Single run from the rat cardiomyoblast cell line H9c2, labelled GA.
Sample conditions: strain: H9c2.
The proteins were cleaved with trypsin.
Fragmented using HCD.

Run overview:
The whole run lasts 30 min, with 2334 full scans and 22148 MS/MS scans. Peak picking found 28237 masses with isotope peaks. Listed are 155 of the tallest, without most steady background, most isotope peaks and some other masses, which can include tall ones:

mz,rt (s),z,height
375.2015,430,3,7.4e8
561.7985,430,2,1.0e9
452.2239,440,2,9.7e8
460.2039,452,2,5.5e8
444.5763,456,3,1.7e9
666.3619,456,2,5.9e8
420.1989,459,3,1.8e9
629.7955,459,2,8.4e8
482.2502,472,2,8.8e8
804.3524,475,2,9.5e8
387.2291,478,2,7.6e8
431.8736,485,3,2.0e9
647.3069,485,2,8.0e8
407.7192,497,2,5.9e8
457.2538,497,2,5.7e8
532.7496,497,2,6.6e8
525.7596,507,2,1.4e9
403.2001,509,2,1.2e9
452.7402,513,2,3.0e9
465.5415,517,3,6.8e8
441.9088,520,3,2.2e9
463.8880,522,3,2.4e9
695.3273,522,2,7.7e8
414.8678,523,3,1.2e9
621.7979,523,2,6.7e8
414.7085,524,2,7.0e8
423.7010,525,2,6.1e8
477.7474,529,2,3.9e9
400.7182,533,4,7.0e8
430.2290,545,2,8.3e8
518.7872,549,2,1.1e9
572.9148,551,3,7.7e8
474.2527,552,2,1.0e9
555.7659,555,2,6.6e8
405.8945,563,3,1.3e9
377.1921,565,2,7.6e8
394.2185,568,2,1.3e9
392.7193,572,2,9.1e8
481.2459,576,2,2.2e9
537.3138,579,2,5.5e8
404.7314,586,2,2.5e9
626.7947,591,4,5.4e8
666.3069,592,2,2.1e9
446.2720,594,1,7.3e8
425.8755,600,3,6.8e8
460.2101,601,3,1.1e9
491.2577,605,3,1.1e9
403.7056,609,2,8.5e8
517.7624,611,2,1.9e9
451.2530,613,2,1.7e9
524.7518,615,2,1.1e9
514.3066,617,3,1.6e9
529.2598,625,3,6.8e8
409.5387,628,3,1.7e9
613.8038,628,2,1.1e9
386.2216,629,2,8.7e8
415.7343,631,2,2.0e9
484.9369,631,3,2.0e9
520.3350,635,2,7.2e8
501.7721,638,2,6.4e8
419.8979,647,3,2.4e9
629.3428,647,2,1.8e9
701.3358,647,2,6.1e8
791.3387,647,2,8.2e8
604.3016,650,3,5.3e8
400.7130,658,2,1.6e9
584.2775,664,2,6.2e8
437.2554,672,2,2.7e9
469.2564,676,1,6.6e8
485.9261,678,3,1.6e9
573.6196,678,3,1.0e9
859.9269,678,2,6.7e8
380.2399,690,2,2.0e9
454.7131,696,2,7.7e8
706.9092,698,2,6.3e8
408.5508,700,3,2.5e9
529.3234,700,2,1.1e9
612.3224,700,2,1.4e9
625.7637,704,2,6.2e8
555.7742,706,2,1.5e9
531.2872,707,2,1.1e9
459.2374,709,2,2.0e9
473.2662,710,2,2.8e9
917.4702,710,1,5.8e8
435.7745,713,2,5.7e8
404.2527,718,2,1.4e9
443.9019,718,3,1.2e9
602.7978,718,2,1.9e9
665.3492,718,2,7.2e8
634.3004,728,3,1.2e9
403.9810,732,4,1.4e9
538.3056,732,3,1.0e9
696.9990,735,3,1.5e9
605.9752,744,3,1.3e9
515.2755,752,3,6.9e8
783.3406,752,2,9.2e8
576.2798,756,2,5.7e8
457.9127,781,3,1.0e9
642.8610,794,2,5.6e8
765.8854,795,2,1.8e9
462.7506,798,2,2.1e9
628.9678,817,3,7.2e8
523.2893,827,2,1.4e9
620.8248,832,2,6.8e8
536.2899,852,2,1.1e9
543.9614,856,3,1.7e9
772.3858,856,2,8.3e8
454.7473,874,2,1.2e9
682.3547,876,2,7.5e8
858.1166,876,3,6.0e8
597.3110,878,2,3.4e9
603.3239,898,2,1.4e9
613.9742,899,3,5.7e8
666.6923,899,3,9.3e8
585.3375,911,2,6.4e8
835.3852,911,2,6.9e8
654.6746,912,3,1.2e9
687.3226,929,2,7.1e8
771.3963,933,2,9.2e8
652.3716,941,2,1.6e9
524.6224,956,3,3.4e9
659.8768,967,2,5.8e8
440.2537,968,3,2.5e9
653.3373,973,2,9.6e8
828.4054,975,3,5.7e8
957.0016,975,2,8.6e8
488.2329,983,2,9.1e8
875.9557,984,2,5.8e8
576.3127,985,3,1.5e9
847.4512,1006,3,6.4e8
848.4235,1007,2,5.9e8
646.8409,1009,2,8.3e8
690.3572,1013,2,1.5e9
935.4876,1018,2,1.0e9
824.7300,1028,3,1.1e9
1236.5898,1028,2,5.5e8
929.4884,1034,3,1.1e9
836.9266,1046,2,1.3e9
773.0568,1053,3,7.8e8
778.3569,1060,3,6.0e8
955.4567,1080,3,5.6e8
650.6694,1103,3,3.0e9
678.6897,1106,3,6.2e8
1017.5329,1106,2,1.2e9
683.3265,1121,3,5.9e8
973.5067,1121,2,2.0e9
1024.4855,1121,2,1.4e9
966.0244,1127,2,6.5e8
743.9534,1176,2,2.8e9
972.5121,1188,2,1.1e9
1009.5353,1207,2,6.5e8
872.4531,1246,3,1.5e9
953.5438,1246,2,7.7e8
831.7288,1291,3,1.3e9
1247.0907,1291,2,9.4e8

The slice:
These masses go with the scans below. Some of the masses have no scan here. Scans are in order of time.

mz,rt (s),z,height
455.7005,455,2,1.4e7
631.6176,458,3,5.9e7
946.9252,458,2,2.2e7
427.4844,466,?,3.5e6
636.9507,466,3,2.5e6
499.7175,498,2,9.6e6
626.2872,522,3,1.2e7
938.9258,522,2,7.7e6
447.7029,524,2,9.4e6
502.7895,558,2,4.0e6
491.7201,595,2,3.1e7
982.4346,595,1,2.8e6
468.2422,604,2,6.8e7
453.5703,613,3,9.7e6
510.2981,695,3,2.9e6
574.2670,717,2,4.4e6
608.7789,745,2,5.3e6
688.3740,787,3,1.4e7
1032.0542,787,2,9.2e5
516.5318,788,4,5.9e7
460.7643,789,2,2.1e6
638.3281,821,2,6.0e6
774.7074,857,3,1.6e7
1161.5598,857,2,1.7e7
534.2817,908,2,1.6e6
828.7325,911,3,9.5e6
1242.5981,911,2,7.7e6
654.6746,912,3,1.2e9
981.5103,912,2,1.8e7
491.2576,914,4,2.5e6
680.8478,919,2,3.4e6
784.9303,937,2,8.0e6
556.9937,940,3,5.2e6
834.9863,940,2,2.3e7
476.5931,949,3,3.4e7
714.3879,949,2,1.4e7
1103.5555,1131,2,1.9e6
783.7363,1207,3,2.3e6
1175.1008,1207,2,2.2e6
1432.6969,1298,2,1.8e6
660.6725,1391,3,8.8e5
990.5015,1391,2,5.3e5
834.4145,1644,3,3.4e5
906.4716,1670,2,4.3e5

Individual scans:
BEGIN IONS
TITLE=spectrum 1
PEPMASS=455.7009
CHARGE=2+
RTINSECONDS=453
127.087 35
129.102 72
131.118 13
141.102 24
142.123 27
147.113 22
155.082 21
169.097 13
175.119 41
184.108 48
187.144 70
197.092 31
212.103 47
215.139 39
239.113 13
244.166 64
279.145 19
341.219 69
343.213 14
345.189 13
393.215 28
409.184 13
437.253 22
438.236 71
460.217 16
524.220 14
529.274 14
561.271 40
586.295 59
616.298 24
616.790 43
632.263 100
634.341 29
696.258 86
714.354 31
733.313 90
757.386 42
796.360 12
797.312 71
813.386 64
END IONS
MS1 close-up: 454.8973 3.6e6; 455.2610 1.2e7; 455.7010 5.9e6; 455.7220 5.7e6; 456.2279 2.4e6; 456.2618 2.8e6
Possible peptides:
* ITGDDSM[+15.9949]R [high, 99%]
Peak labels: {"y1": 175.119, "y3": 409.184, "y4": 524.220, "y6": 696.258, "y7": 797.312, "b2": 215.139, "y3-CH4SO": 345.189, "y4-CH4SO": 460.217, "y6-CH4SO": 632.263, "y7-CH4SO": 733.313, "a2": 187.144, "a3": 244.166}

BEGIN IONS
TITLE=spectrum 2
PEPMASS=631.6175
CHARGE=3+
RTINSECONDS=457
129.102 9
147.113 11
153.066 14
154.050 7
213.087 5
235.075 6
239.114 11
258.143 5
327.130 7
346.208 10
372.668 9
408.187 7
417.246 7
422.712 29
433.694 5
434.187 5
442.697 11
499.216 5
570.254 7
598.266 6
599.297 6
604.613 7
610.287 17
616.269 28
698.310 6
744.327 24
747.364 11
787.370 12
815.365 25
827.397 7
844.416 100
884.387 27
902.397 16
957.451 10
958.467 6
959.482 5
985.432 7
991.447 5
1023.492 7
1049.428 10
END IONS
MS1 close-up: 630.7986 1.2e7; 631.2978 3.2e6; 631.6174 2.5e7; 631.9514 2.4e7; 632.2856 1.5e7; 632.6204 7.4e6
Possible peptides:
* ERNTDQASM[+15.9949]PDNTAAQK [high, 99%]
Peak labels: {"y1": 147.113, "y3": 346.208, "y4": 417.246, "y7": 747.364, "y8": 844.416, "y8++": 422.712, "y9": 991.447, "b5": 616.269, "b6": 744.327, "b6++": 372.668, "b7": 815.365, "b7++": 408.187, "b8": 902.397, "b9": 1049.428, "y1-H2O": 129.102, "y2-NH3": 258.143, "y8-NH3": 827.397, "b8-H2O": 884.387, "b8-H2O++": 442.697, "b9-CH4SO": 985.432, "a7": 787.370, "prec-CH4SO+++": 610.287, "internal PD": 213.087, "internal SM[+15.9949]": 235.075, "internal PDN": 327.130, "internal PDNTA": 499.216, "internal PDNTAA": 570.254}

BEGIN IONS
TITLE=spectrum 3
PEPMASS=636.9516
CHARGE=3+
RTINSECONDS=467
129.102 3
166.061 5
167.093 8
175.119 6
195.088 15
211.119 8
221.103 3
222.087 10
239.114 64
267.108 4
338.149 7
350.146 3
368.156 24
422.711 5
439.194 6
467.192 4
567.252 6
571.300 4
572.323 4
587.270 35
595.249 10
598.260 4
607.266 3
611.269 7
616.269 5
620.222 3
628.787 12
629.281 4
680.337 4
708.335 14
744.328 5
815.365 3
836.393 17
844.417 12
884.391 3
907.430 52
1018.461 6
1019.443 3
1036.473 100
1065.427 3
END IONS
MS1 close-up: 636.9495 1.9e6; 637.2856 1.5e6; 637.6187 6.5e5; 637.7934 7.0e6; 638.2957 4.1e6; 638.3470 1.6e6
Possible peptides:
* ERNTDQASM[+31.9898]PDNTAAQK [low, 40%]
* something unlisted [low, 60%]
Peak labels: {"y8": 844.417, "y8++": 422.711, "b5": 616.269, "b6": 744.328, "b7": 815.365, "b9": 1065.427, "y1-H2O": 129.102, "b5-H2O": 598.260, "b8-H2O": 884.391}

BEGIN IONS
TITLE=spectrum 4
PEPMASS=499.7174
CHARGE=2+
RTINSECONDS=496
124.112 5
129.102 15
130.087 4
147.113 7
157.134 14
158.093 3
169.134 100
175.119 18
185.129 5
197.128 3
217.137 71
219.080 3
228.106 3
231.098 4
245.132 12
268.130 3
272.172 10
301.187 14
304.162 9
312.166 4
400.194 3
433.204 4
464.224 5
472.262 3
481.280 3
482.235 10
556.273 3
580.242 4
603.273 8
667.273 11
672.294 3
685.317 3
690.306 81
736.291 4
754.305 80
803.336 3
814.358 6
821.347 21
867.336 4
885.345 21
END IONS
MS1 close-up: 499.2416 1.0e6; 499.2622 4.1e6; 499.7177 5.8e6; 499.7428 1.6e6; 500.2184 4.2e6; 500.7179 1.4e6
Possible peptides:
* LMSSM[+15.9949]EER [high, 99%]
Peak labels: {"y1": 175.119, "y2": 304.162, "y3": 433.204, "y4": 580.242, "y5": 667.273, "y6": 754.305, "y7": 885.345, "b2": 245.132, "y1-NH3": 158.093, "y5-CH4SO": 603.273, "y6-CH4SO": 690.306, "y6-H2O": 736.291, "y7-CH4SO": 821.347, "y7-H2O": 867.336, "a2": 217.137, "internal MS": 219.080}

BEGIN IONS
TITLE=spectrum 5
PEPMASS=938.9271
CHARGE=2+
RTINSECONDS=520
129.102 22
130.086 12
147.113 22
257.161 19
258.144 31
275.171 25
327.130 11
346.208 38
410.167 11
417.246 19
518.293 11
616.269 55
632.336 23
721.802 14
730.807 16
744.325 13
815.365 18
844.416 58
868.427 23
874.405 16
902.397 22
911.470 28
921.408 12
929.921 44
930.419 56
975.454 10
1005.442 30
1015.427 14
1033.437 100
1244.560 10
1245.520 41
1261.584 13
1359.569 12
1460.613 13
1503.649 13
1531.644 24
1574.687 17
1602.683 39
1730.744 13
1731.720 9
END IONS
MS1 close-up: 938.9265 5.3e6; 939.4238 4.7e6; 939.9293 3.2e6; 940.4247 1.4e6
Against scan 2, the neutral mass is about 15.99 Da lighter. Shared peaks include that scan's b5, b6, b7, b8, y1, y3, y4 and y8. Shifted by that mass: scan 2's b9 to 1033.437, y9 to 975.454.
Possible peptides:
* ERNTDQASMPDNTAAQK [high, 99%]
Peak labels: {"y1": 147.113, "y2": 275.171, "y3": 346.208, "y4": 417.246, "y5": 518.293, "y6": 632.336, "y8": 844.416, "y9": 975.454, "y12": 1261.584, "y16++": 874.405, "b5": 616.269, "b6": 744.325, "b7": 815.365, "b8": 902.397, "b9": 1033.437, "b11": 1245.520, "b12": 1359.569, "b13": 1460.613, "b13++": 730.807, "b14": 1531.644, "b15": 1602.683, "b16": 1730.744, "y1-H2O": 129.102, "y1-NH3": 130.086, "y2-H2O": 257.161, "y2-NH3": 258.144, "y12-NH3": 1244.560, "y15-NH3": 1574.687, "b9-H2O": 1015.427, "b13-H2O++": 721.802, "a9": 1005.442, "a14": 1503.649, "prec-H2O++": 929.921, "prec-NH3++": 930.419, "internal PDN": 327.130}

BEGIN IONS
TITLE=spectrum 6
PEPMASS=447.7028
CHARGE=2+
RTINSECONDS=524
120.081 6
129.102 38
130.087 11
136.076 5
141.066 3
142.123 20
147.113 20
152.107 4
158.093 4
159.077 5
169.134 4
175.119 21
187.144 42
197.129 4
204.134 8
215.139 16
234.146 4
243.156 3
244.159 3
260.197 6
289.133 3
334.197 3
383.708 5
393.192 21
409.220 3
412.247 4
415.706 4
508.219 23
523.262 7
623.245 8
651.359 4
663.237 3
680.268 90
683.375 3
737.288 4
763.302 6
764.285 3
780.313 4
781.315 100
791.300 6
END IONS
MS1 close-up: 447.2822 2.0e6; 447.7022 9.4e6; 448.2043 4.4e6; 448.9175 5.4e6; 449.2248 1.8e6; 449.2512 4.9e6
Against scan 1, this peptide measures about 16.00 Da lighter. Shared peaks include that scan's b2 and y1. Shifted by that mass: scan 1's y3 to 393.192, y4 to 508.219, y6 to 680.268, y7 to 781.315.
Possible peptides:
* ITGDDSMR [high, 99%]
Peak labels: {"y1": 175.119, "y3": 393.192, "y4": 508.219, "y5": 623.245, "y6": 680.268, "y7": 781.315, "b2": 215.139, "y1-NH3": 158.093, "y2-NH3": 289.133, "y6-NH3": 663.237, "y7-H2O": 763.302, "y7-NH3": 764.285, "b2-H2O": 197.129, "a2": 187.144, "internal TG-H2O": 141.066, "internal TG": 159.077}

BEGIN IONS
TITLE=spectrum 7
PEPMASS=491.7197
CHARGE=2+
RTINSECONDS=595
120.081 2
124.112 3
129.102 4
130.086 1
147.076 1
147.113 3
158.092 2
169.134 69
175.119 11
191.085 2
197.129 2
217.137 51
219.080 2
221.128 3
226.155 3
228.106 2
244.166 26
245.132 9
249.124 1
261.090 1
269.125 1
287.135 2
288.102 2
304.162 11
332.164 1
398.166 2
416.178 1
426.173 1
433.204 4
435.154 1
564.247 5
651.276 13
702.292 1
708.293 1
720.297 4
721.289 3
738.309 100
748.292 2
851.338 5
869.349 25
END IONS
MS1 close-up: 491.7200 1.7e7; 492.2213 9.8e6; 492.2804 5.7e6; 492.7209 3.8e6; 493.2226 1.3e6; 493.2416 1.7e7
Relative to scan 4, the neutral mass is about 16.00 Da lighter. The peaks in common include scan 4's b2, y1, y2 and y3. Shifted by that mass: scan 4's y4 to 564.247, y5 to 651.276, y6 to 738.309, y7 to 869.349.
Possible peptides:
* LMSSMEER [high, 99%]
Peak labels: {"y1": 175.119, "y2": 304.162, "y3": 433.204, "y4": 564.247, "y5": 651.276, "y6": 738.309, "y7": 869.349, "b2": 245.132, "b3": 332.164, "y1-NH3": 158.092, "y2-NH3": 287.135, "y3-NH3": 416.178, "y6-H2O": 720.297, "y6-NH3": 721.289, "y7-H2O": 851.338, "y7-H2O++": 426.173, "a2": 217.137, "internal MS-CO": 191.085, "internal MS": 219.080, "internal ME": 261.090, "internal SSME": 435.154}

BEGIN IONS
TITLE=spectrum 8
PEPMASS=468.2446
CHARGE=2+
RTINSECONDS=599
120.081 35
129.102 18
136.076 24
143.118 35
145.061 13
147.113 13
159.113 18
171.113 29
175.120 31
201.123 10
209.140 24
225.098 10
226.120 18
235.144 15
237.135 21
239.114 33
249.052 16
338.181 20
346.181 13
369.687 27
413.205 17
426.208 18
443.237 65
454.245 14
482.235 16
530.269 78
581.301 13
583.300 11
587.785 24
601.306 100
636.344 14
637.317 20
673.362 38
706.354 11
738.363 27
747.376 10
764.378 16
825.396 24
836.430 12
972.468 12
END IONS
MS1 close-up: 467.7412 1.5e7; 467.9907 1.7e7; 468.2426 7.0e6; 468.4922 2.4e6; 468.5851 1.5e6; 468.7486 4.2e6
Possible peptides: no reliable match

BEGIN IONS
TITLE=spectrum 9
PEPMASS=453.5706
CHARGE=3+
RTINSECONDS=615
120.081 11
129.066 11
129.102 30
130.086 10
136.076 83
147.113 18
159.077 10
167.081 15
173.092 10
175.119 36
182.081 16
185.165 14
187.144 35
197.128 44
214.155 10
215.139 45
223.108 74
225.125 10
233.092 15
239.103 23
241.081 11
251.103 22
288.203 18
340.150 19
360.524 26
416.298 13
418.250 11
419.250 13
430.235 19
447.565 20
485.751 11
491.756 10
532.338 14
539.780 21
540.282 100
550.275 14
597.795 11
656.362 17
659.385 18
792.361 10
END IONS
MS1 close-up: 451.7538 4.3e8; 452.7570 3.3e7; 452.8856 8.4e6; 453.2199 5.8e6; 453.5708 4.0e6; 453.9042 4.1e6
Possible peptides:
* QLEEAENELKR [fairly high, 90%]
Peak labels: {"y1": 175.119, "y3": 416.298, "y5": 659.385, "y7++": 430.235, "y8-H2O++": 485.751, "y9-H2O++": 550.275, "b2-NH3": 225.125, "a2": 214.155, "prec-H2O+++": 447.565}

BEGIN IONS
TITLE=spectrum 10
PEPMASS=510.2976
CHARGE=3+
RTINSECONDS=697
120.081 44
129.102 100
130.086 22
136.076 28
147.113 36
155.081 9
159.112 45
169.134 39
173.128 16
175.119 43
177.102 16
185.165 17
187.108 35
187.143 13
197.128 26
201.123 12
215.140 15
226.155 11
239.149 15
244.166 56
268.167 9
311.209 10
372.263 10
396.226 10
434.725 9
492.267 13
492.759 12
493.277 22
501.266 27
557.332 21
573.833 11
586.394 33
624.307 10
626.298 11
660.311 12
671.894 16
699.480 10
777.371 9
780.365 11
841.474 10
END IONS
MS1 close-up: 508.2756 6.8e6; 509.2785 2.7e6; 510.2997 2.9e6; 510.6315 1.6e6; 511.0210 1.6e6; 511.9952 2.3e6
Possible peptides:
* VSPVAQM[+15.9949]TLTLKPK [high, 98%]
Peak labels: {"y1": 147.113, "y2": 244.166, "y3": 372.263, "y5": 586.394, "y6": 699.480, "y10++": 573.833, "y12++": 671.894, "b2": 187.108, "y1-H2O": 129.102, "y1-NH3": 130.086, "y2-H2O": 226.155, "a2": 159.112, "internal PVA": 268.167, "internal PVAQ": 396.226}

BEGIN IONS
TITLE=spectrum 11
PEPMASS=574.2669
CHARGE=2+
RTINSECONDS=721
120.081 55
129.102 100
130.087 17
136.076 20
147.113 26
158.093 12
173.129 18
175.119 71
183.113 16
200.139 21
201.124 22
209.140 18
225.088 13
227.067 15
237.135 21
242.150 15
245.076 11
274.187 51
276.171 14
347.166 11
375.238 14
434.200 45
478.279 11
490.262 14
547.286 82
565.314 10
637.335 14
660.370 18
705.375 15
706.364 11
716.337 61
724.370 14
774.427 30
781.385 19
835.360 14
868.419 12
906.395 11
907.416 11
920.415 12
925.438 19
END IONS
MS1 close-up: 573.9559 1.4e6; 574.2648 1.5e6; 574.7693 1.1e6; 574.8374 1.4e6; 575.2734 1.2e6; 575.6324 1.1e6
Possible peptides:
* EDENILSGDR [high, 99%]
Peak labels: {"y1": 175.119, "y3": 347.166, "y4": 434.200, "y5": 547.286, "y6": 660.370, "b2": 245.076, "y1-NH3": 158.093, "b2-H2O": 227.067}
Probably co-isolated: HVLQSASAGSGSFTDVR, 3+, precursor 573.62. Ions: b2 237.135, y2 274.187, b4 478.279, y4 490.262, b5 565.314, y5 637.335, y7 781.385, y8 868.419, y9 925.438

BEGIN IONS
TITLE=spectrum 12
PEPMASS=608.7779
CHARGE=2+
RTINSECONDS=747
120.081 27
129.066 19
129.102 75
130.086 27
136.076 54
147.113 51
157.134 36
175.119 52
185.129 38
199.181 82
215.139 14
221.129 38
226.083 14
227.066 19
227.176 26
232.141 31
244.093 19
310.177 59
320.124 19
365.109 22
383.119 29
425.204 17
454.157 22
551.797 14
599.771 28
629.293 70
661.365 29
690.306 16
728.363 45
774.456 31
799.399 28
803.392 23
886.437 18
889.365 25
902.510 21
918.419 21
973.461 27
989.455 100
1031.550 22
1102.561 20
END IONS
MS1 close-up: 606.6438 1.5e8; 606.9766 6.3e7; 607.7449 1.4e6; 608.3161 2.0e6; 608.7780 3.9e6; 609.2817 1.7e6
Possible peptides:
* QDSSAVGFDYK [high, 99%]
Peak labels: {"y1": 147.113, "y2": 310.177, "y3": 425.204, "y5": 629.293, "y6": 728.363, "y7": 799.399, "y8": 886.437, "y9": 973.461, "b2": 244.093, "y1-H2O": 129.102, "y1-NH3": 130.086, "b2-H2O": 226.083, "b2-NH3": 227.066, "b9-H2O": 889.365, "prec-H2O++": 599.771, "internal GFD": 320.124, "immonium F": 120.081, "immonium Y": 136.076}
Probably co-isolated: IIADLEEEQR, 2+, precursor 608.31. Ions: y1 175.119, b2 227.176, y5 690.306, y6 803.392, y7 918.419, y8 989.455

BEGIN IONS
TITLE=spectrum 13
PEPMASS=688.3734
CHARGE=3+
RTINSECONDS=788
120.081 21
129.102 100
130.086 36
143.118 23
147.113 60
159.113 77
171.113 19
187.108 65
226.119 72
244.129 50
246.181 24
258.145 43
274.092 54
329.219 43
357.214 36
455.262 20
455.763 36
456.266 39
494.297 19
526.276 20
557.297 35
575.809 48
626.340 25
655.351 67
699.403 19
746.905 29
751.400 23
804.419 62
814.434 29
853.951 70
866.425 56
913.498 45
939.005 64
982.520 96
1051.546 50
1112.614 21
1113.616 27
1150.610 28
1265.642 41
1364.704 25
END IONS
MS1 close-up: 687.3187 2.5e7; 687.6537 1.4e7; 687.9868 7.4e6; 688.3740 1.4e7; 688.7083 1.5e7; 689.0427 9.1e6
Possible peptides:
* VSGLVDKVDVGKDQEFTVK [high, 99%]
Peak labels: {"y1": 147.113, "y2": 246.181, "y4": 494.297, "y6": 751.400, "y7": 866.425, "y9": 1051.546, "y9++": 526.276, "y10": 1150.610, "y10++": 575.809, "y11": 1265.642, "y12": 1364.704, "y13++": 746.905, "y14++": 804.419, "y15++": 853.951, "y17++": 939.005, "y17+++": 626.340, "y18++": 982.520, "y18+++": 655.351, "b2": 187.108, "b3": 244.129, "b4": 357.214, "b7": 699.403, "b9": 913.498, "y1-H2O": 129.102, "y1-NH3": 130.086, "y3-H2O": 329.219, "b3-H2O": 226.119, "a2": 159.113, "internal GL-CO": 143.118, "internal GL": 171.113, "internal SGL": 258.145, "immonium F": 120.081}

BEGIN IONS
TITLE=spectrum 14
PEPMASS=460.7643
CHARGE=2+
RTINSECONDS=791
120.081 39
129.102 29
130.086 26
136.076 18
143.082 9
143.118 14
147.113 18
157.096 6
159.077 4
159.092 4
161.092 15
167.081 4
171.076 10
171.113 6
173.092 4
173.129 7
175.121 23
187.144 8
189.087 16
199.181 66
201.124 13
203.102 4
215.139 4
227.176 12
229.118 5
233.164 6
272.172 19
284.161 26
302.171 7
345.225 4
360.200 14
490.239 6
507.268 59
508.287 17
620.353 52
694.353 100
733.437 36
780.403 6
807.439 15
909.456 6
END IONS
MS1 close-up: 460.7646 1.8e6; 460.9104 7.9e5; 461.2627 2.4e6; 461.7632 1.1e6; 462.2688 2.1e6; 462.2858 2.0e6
Possible peptides:
* LIGEYGLR [medium, 80%]
* something unlisted [very low, 20%]
Peak labels: {"y1": 175.121, "y3": 345.225, "y4": 508.287, "y6": 694.353, "y7": 807.439, "b2": 227.176, "a2": 199.181, "immonium Y": 136.076}

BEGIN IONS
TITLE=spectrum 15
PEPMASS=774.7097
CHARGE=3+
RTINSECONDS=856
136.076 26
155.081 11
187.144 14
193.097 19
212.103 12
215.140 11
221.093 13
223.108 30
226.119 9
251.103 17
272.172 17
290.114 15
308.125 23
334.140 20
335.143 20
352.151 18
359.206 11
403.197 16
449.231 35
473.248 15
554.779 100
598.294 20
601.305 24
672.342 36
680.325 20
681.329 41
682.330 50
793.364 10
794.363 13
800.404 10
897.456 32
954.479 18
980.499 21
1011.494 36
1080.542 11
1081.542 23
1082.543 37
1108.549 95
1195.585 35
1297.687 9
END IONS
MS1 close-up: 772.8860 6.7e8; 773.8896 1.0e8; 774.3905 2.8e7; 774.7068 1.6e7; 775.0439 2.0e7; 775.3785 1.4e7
Possible peptides:
* GYSLYTGGSGALSPGGPQAQNSPR [high, 99%]
Peak labels: {"y2": 272.172, "y3": 359.206, "y4": 473.248, "y5": 601.305, "y6": 672.342, "y7": 800.404, "y8": 897.456, "y8++": 449.231, "y9": 954.479, "y10": 1011.494, "y11": 1108.549, "y11++": 554.779, "y12": 1195.585, "y12++": 598.294, "b2": 221.093, "b3": 308.125, "b3-H2O": 290.114, "b4-H2O": 403.197, "a2": 193.097, "internal PG": 155.081, "internal PGG": 212.103, "internal YS-CO": 223.108, "internal PQ": 226.119, "internal YS": 251.103, "immonium Y": 136.076}

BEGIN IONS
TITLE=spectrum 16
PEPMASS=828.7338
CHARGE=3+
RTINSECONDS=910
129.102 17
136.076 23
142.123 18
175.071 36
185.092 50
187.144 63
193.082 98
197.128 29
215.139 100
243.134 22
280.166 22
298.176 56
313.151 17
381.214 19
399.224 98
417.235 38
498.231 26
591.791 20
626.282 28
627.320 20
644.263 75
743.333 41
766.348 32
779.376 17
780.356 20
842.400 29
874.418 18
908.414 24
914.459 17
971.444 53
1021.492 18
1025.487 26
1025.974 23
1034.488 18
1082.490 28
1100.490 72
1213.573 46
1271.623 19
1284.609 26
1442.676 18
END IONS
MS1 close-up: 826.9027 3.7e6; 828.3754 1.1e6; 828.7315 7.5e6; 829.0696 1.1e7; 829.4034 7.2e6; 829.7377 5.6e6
Possible peptides:
* ITTTPTNGQQGTALEEVVHADQSS [high, 99%]
Peak labels: {"y2": 193.082, "y6": 644.263, "y7": 743.333, "y8": 842.400, "y9": 971.444, "y10": 1100.490, "y11": 1213.573, "y12": 1284.609, "y14": 1442.676, "y20++": 1034.488, "b2": 215.139, "b4": 417.235, "b9": 914.459, "b13": 1271.623, "y2-H2O": 175.071, "y20-NH3++": 1025.974, "b2-H2O": 197.128, "b3-H2O": 298.176, "b4-H2O": 399.224, "b10-NH3": 1025.487, "a2": 187.144, "internal LE": 243.134, "internal PTN": 313.151, "internal PTNGQ": 498.231}

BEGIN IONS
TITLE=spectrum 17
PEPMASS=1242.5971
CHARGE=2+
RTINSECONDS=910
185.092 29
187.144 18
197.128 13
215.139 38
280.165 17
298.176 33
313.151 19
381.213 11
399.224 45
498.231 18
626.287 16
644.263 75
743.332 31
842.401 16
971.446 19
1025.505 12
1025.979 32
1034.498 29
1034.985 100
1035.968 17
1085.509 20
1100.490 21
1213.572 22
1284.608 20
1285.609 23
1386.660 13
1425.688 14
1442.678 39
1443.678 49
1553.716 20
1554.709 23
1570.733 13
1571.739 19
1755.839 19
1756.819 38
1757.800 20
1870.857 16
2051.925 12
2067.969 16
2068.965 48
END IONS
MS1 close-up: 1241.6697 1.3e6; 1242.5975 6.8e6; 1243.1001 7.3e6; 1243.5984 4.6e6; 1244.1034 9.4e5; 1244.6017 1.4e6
The same neutral mass as scan 16, in a different charge state and at about the same time. Shared peaks include scan 16's y6, y7, y8, y9, y10, y11, y12 and y14.
Possible peptides:
* ITTTPTNGQQGTALEEVVHADQSS [high, 99%]
Peak labels: {"y6": 644.263, "y7": 743.332, "y8": 842.401, "y9": 971.446, "y10": 1100.490, "y11": 1213.572, "y12": 1284.608, "y14": 1442.678, "y15": 1570.733, "y17": 1755.839, "y20": 2067.969, "b2": 215.139, "y15-NH3": 1553.716, "y20-NH3++": 1025.979, "b2-H2O": 197.128, "b3-H2O": 298.176, "b4-H2O": 399.224, "a2": 187.144, "internal PTN": 313.151, "internal PTNGQ": 498.231, "internal PTNGQQ": 626.287, "y12 13C": 1285.609, "y14 13C": 1443.678, "y15-NH3 13C": 1554.709, "y15 13C": 1571.739}

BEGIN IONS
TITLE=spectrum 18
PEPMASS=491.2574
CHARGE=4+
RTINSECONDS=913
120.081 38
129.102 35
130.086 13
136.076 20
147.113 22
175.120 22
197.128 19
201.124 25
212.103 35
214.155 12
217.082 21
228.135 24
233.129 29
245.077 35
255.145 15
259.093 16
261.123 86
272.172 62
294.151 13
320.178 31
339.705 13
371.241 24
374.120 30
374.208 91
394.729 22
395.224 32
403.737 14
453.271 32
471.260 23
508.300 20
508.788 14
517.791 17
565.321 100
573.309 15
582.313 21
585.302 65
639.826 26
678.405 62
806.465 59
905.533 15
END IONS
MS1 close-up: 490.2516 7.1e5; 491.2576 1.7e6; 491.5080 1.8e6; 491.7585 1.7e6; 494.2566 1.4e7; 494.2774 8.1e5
Possible peptides:
* PYLPNVDEEVQIGHVPR [high, 99%]
Peak labels: {"y1": 175.120, "y2": 272.172, "y3": 371.241, "y4": 508.300, "y5": 565.321, "y6": 678.405, "y6++": 339.705, "y7": 806.465, "y7++": 403.737, "y8": 905.533, "y8++": 453.271, "y9++": 517.791, "y10++": 582.313, "y11++": 639.826, "b2": 261.123, "b3": 374.208, "b4": 471.260, "b5": 585.302, "y2-NH3": 255.145, "y7-NH3++": 395.224, "y9-H2O++": 508.788, "y10-H2O++": 573.309, "a2": 233.129, "internal VP": 197.128, "internal PN": 212.103, "internal DE-CO": 217.082, "internal VQ": 228.135, "internal DE": 245.077, "internal EE": 259.093, "internal DEE": 374.120, "immonium Y": 136.076}

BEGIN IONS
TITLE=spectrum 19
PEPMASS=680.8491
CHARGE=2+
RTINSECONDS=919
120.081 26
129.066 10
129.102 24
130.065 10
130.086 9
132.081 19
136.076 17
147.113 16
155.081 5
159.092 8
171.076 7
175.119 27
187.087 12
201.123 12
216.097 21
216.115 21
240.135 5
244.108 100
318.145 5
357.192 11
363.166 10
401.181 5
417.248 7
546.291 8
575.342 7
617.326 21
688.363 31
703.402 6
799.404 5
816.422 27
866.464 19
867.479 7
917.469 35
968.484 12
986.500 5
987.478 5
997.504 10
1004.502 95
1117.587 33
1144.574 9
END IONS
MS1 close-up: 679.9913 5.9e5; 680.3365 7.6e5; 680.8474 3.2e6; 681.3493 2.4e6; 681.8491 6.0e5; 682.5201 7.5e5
Possible peptides:
* GWLSTQAAELER [high, 99%]
Peak labels: {"y1": 175.119, "y3": 417.248, "y4": 546.291, "y5": 617.326, "y6": 688.363, "y7": 816.422, "y8": 917.469, "y9": 1004.502, "y10": 1117.587, "b2": 244.108, "b3": 357.192, "y9-H2O": 986.500, "y9-NH3": 987.478, "a2": 216.115, "internal LS": 201.123, "immonium W": 159.092}

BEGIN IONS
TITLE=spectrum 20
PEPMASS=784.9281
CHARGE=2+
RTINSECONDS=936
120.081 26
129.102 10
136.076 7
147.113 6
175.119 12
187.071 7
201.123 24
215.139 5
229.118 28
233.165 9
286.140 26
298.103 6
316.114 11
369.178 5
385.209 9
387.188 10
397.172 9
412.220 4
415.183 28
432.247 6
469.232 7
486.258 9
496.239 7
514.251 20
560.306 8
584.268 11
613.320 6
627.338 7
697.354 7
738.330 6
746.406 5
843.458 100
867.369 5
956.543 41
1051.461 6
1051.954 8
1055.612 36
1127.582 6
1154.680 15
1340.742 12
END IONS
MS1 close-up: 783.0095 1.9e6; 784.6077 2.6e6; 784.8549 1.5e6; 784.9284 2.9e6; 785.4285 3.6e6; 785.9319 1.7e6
Possible peptides:
* VEGEVVLPSVQGDLK [high, 99%]
Peak labels: {"y1": 147.113, "y4": 432.247, "y5": 560.306, "y7": 746.406, "y8": 843.458, "y9": 956.543, "y10": 1055.612, "y11": 1154.680, "y13": 1340.742, "b2": 229.118, "b3": 286.140, "b4": 415.183, "b5": 514.251, "b6": 613.320, "y1-H2O": 129.102, "b4-H2O": 397.172, "b5-H2O": 496.239, "a2": 201.123, "a4": 387.188, "a5": 486.258, "internal EG": 187.071, "internal EGE-H2O": 298.103, "internal EGE": 316.114, "internal GEVV": 385.209, "internal PSVQ": 412.220, "internal PSVQGD": 584.268}

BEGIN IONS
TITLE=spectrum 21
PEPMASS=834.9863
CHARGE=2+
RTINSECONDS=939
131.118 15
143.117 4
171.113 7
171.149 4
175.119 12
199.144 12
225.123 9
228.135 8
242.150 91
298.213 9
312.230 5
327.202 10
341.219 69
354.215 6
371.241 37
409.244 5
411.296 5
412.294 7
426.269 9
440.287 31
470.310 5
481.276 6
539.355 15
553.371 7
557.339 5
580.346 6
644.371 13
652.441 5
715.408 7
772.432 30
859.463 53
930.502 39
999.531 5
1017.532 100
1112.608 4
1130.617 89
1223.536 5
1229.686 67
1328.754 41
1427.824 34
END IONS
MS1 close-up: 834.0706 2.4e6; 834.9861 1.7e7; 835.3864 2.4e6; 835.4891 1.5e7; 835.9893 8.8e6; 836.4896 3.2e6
Possible peptides:
* IQVVVLSASGASSVPVR [high, 99%]
Peak labels: {"y1": 175.119, "y3": 371.241, "y4": 470.310, "y5": 557.339, "y6": 644.371, "y7": 715.408, "y8": 772.432, "y9": 859.463, "y10": 930.502, "y11": 1017.532, "y12": 1130.617, "y13": 1229.686, "y14": 1328.754, "y15": 1427.824, "b2": 242.150, "b3": 341.219, "b4": 440.287, "b5": 539.355, "b6": 652.441, "y3-NH3": 354.215, "y11-H2O": 999.531, "y12-H2O": 1112.608, "b2-NH3": 225.123, "a4": 412.294, "internal VV-CO": 171.149, "internal VV": 199.144, "internal QV": 228.135, "internal VVV": 298.213, "internal VVL": 312.230, "internal QVV": 327.202, "internal VVVL": 411.296, "internal QVVV": 426.269}

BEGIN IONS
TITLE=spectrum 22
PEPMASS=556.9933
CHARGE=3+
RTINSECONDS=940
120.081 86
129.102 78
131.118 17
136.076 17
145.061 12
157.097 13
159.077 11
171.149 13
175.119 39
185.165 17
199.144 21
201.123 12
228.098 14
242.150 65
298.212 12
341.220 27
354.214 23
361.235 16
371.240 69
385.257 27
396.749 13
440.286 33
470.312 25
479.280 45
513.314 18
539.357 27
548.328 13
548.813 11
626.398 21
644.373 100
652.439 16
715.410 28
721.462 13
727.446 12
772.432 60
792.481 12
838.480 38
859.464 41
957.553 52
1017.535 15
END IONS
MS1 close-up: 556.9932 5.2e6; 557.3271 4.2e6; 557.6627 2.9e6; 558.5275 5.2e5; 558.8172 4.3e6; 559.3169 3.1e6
Same neutral mass as scan 21, in a different charge state and at about the same time. Recurring here: that scan's y1, y3, y4, y6, y7, y8, y9 and y11.
Possible peptides:
* IQVVVLSASGASSVPVR [high, 99%]
Peak labels: {"y1": 175.119, "y3": 371.240, "y4": 470.312, "y6": 644.373, "y7": 715.410, "y8": 772.432, "y9": 859.464, "y11": 1017.535, "b2": 242.150, "b3": 341.220, "b4": 440.286, "b5": 539.357, "b6": 652.439, "y3-NH3": 354.214, "b7-H2O": 721.462, "internal SG": 145.061, "internal SA": 159.077, "internal VV-CO": 171.149, "internal VV": 199.144, "internal LS": 201.123, "internal VVV": 298.212}

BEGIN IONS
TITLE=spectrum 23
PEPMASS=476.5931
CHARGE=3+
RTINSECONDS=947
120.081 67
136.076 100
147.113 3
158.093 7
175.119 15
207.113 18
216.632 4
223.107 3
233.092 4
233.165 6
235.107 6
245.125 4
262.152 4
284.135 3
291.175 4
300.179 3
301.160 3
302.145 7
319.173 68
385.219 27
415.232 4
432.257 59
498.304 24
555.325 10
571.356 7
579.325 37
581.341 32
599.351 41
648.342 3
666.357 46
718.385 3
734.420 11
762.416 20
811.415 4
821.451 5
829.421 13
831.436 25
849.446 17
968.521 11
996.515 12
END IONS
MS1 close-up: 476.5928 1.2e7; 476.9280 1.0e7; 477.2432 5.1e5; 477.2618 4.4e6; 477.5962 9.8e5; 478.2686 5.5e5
Possible peptides:
* RLDLTYSFLGSR [high, 99%]
Peak labels: {"y1": 175.119, "y2": 262.152, "y3": 319.173, "y4": 432.257, "y4++": 216.632, "y5": 579.325, "y6": 666.357, "y7": 829.421, "b3": 385.219, "b4": 498.304, "b5": 599.351, "b5++": 300.179, "b6": 762.416, "b7": 849.446, "b8": 996.515, "y1-NH3": 158.093, "y2-NH3": 245.125, "y3-H2O": 301.160, "y3-NH3": 302.145, "y4-NH3": 415.232, "y6-H2O": 648.342, "y7-H2O": 811.415, "b5-H2O": 581.341, "b5-H2O++": 291.175, "b7-H2O": 831.436, "a5": 571.356, "a6": 734.420, "a7": 821.451, "a8": 968.521, "internal SF-CO": 207.113, "internal SF": 235.107, "immonium F": 120.081, "immonium Y": 136.076}

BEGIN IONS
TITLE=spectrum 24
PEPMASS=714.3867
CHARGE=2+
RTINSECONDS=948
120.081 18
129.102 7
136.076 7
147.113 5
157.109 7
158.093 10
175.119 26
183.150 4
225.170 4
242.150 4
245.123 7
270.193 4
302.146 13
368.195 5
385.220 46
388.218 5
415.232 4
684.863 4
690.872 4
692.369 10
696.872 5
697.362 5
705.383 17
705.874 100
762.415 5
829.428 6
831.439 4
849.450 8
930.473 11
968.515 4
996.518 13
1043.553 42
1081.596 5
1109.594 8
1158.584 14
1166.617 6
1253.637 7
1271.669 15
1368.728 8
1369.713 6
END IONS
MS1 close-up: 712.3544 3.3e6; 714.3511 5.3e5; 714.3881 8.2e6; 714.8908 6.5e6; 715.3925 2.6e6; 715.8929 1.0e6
Same neutral mass as scan 23, in a different charge state and at about the same time. Shared peaks include that scan's b3, b6, b7, b8, y1 and y7.
Possible peptides:
* RLDLTYSFLGSR [high, 99%]
Peak labels: {"y1": 175.119, "y7": 829.428, "y8": 930.473, "y9": 1043.553, "y10": 1158.584, "y11": 1271.669, "b2": 270.193, "b3": 385.220, "b6": 762.415, "b7": 849.450, "b8": 996.518, "b9": 1109.594, "b10": 1166.617, "b11": 1253.637, "y1-H2O": 157.109, "y1-NH3": 158.093, "y2-NH3": 245.123, "y3-NH3": 302.146, "y4-NH3": 415.232, "b3-NH3": 368.195, "b7-H2O": 831.439, "a8": 968.515, "prec-H2O++": 705.383, "prec-NH3++": 705.874, "immonium F": 120.081, "immonium Y": 136.076}

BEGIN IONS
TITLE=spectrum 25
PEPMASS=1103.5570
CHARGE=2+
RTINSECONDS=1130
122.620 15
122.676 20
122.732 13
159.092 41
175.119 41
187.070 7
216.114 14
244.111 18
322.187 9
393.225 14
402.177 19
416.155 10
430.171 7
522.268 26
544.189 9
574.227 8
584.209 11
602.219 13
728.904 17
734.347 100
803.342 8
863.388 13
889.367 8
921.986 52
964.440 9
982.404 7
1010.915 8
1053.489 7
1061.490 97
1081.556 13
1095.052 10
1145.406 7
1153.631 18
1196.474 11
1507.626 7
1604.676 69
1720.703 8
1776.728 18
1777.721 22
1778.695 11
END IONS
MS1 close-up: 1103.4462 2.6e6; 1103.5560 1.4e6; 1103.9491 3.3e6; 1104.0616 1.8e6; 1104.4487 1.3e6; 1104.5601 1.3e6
Possible peptides:
* TFDWAEFRPIQQALAQER [low, 60%]
* something unlisted [low, 40%]
Peak labels: {"y1": 175.119, "y10": 1153.631, "y12++": 728.904, "y15++": 921.986, "prec-NH3++": 1095.052, "immonium W": 159.092}

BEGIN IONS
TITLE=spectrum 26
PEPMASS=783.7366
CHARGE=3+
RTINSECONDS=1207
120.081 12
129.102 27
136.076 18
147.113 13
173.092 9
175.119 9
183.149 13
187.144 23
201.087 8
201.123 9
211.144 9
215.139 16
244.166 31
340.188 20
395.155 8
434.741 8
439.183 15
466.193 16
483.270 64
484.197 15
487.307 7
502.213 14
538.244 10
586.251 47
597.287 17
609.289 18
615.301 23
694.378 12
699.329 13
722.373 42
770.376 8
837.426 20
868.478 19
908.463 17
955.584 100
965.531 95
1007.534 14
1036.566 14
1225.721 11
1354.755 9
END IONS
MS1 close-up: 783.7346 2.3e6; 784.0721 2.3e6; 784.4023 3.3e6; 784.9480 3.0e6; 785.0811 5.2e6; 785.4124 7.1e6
Possible peptides:
* EAETALPIEMDLAPPEDVALPK [fairly high, 90%]
Peak labels: {"y1": 147.113, "y2": 244.166, "y8": 868.478, "y8++": 434.741, "y9": 965.531, "y9++": 483.270, "y10": 1036.566, "b2": 201.087, "b5": 502.213, "b6": 615.301, "y1-H2O": 129.102, "b6-H2O": 597.287, "a2": 173.092, "internal PIE": 340.188, "internal PPED": 439.183, "internal PIEMD": 586.251, "internal PPEDVA": 609.289}

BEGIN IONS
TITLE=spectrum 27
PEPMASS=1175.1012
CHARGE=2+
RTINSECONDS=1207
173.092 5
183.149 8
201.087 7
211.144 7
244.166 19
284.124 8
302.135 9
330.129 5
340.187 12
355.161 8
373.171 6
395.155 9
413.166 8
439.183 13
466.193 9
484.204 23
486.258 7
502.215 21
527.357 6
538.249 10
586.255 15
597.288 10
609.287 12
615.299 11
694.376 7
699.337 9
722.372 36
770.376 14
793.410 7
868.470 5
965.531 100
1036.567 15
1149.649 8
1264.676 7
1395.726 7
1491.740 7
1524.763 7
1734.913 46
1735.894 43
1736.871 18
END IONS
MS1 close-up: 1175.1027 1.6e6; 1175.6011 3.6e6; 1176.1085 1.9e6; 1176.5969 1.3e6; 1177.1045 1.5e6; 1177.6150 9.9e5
The same neutral mass as scan 26, in a different charge state and at about the same time. Shared peaks include that scan's b2, b5, b6, y2, y8, y9 and y10.
Possible peptides:
* EAETALPIEMDLAPPEDVALPK [high, 99%]
Peak labels: {"y2": 244.166, "y5": 527.357, "y8": 868.470, "y9": 965.531, "y10": 1036.567, "y11": 1149.649, "y12": 1264.676, "y13": 1395.726, "y14": 1524.763, "y16": 1734.913, "b2": 201.087, "b3": 330.129, "b5": 502.215, "b6": 615.299, "b4-H2O": 413.166, "b5-H2O": 484.204, "b6-H2O": 597.288, "a2": 173.092, "a3": 302.135, "internal LP-CO": 183.149, "internal LP": 211.144, "internal PIE": 340.187, "internal AETA": 373.171, "internal PPED": 439.183, "internal PPEDV": 538.249, "internal PIEMD": 586.255, "internal PPEDVA": 609.287, "internal PIEMDL": 699.337}

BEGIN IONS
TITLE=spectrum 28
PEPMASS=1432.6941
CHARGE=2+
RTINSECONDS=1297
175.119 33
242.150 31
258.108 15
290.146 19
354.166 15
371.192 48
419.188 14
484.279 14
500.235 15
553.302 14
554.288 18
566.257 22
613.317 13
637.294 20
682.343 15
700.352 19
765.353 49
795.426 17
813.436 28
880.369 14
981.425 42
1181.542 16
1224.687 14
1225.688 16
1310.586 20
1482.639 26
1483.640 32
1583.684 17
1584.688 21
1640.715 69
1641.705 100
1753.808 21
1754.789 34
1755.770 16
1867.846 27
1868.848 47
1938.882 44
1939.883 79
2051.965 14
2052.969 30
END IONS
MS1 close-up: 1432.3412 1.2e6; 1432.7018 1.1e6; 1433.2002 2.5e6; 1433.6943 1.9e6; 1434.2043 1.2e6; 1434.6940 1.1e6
Possible peptides:
* LQELESLIANLGTGDETVTDQAFEDR [high, 99%]
Peak labels: {"y1": 175.119, "y2": 290.146, "y3": 419.188, "y4": 566.257, "y5": 637.294, "y6": 765.353, "y8": 981.425, "y10": 1181.542, "y11": 1310.586, "y13": 1482.639, "y14": 1583.684, "y15": 1640.715, "y17": 1867.846, "y18": 1938.882, "y19": 2051.965, "b2": 242.150, "b3": 371.192, "b4": 484.279, "b5": 613.317, "b6": 700.352, "b7": 813.436, "b11": 1224.687, "b3-NH3": 354.166, "b6-H2O": 682.343, "b7-H2O": 795.426, "internal QE": 258.108, "internal QELE": 500.235, "b11 13C": 1225.688, "y13 13C": 1483.640, "y14 13C": 1584.688, "y15 13C": 1641.705, "y17 13C": 1868.848, "y18 13C": 1939.883, "y19 13C": 2052.969}

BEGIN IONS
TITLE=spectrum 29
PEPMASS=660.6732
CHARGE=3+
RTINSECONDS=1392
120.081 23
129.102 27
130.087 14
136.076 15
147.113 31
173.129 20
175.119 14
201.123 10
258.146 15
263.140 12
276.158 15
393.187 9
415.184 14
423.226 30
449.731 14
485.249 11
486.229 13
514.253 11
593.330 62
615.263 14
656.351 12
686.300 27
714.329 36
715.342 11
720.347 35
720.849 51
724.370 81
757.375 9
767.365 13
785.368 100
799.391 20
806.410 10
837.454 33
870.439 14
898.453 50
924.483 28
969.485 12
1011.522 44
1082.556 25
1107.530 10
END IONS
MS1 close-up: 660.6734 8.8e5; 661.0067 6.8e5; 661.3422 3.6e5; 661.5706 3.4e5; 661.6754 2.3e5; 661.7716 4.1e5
Possible peptides:
* VPSTEAEALASSLMGLFEK [high, 98%]
Peak labels: {"y1": 147.113, "y2": 276.158, "y3": 423.226, "y5": 593.330, "y6": 724.370, "y7": 837.454, "y8": 924.483, "y9": 1011.522, "y10": 1082.556, "b5": 514.253, "b7": 714.329, "b8": 785.368, "b9": 898.453, "b10": 969.485, "y1-H2O": 129.102, "y1-NH3": 130.087, "y2-H2O": 258.146, "b8-H2O": 767.365, "a8": 757.375, "internal SL-CO": 173.129, "internal SL": 201.123, "internal PSTE": 415.184, "internal PSTEAE": 615.263, "immonium F": 120.081}

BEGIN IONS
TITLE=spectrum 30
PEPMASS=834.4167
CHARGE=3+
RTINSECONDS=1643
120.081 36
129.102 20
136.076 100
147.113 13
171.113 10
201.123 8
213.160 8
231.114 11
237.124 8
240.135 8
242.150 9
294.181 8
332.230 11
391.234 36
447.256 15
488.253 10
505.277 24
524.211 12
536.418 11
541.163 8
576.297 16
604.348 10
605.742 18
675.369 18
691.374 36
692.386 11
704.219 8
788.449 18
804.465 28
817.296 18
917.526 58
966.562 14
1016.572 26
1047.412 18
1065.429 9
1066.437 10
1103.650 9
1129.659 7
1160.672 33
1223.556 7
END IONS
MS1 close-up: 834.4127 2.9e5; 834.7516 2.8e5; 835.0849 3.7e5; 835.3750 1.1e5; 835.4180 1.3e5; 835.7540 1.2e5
Possible peptides:
* YM[+15.9949]DDYIFTYIGSVLISVNPFK [high, 99%]
Peak labels: {"y1": 147.113, "y2": 294.181, "y3": 391.234, "y4": 505.277, "y5": 604.348, "y6": 691.374, "y7": 804.465, "y10": 1103.650, "y11": 1160.672, "b4": 541.163, "b5": 704.219, "b8": 1065.429, "y1-H2O": 129.102, "y4-NH3": 488.253, "b8-H2O": 1047.412, "internal IG": 171.113, "internal IS": 201.123, "internal VL": 213.160, "immonium F": 120.081, "immonium Y": 136.076, "b8 13C": 1066.437}

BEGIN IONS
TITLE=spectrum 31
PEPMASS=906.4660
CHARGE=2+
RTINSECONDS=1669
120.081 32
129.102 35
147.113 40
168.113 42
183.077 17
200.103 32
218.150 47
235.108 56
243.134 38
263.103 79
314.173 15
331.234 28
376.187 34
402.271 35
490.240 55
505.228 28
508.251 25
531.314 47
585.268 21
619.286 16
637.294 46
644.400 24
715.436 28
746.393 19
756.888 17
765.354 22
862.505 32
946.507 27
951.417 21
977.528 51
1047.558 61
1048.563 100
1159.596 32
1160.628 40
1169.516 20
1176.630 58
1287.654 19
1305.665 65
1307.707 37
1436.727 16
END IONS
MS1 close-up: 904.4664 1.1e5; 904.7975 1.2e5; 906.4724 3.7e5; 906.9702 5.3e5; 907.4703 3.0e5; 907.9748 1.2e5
Possible peptides:
* DFLEFLTTVEEELVK [high, 99%]
Peak labels: {"y1": 147.113, "y6": 746.393, "y8": 946.507, "y9": 1047.558, "y10": 1160.628, "y11": 1307.707, "b2": 263.103, "b3": 376.187, "b4": 505.228, "y1-H2O": 129.102, "a2": 235.108, "immonium F": 120.081}

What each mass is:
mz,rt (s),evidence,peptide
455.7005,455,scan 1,ITGDDSM[+15.9949]R
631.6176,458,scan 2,ERNTDQASM[+15.9949]PDNTAAQK
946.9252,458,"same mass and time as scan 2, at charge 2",ERNTDQASM[+15.9949]PDNTAAQK
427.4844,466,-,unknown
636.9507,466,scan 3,ERNTDQASM[+31.9898]PDNTAAQK (only a guess)
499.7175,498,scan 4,LMSSM[+15.9949]EER
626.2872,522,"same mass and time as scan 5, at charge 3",ERNTDQASMPDNTAAQK
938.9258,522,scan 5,ERNTDQASMPDNTAAQK
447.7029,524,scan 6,ITGDDSMR
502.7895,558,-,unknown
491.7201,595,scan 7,LMSSMEER
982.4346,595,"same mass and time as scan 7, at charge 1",LMSSMEER
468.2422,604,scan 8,unknown
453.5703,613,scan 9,QLEEAENELKR
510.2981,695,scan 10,VSPVAQM[+15.9949]TLTLKPK
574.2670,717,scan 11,EDENILSGDR
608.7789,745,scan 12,QDSSAVGFDYK
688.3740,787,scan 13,VSGLVDKVDVGKDQEFTVK
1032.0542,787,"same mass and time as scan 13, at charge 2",VSGLVDKVDVGKDQEFTVK
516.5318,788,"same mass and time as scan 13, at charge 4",VSGLVDKVDVGKDQEFTVK
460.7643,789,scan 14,LIGEYGLR (uncertain)
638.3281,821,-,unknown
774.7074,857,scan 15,GYSLYTGGSGALSPGGPQAQNSPR
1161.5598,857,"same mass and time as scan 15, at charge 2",GYSLYTGGSGALSPGGPQAQNSPR
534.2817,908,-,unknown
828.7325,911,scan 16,ITTTPTNGQQGTALEEVVHADQSS
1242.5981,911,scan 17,ITTTPTNGQQGTALEEVVHADQSS
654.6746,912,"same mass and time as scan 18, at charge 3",PYLPNVDEEVQIGHVPR
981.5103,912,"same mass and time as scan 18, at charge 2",PYLPNVDEEVQIGHVPR
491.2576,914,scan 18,PYLPNVDEEVQIGHVPR
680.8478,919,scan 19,GWLSTQAAELER
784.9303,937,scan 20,VEGEVVLPSVQGDLK
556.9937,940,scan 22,IQVVVLSASGASSVPVR
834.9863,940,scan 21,IQVVVLSASGASSVPVR
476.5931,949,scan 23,RLDLTYSFLGSR
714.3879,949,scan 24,RLDLTYSFLGSR
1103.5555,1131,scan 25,TFDWAEFRPIQQALAQER (uncertain)
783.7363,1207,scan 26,EAETALPIEMDLAPPEDVALPK
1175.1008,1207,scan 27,EAETALPIEMDLAPPEDVALPK
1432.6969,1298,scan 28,LQELESLIANLGTGDETVTDQAFEDR
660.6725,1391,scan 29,VPSTEAEALASSLMGLFEK
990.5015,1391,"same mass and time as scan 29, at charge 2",VPSTEAEALASSLMGLFEK
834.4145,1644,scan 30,YM[+15.9949]DDYIFTYIGSVLISVNPFK
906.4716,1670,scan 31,DFLEFLTTVEEELVK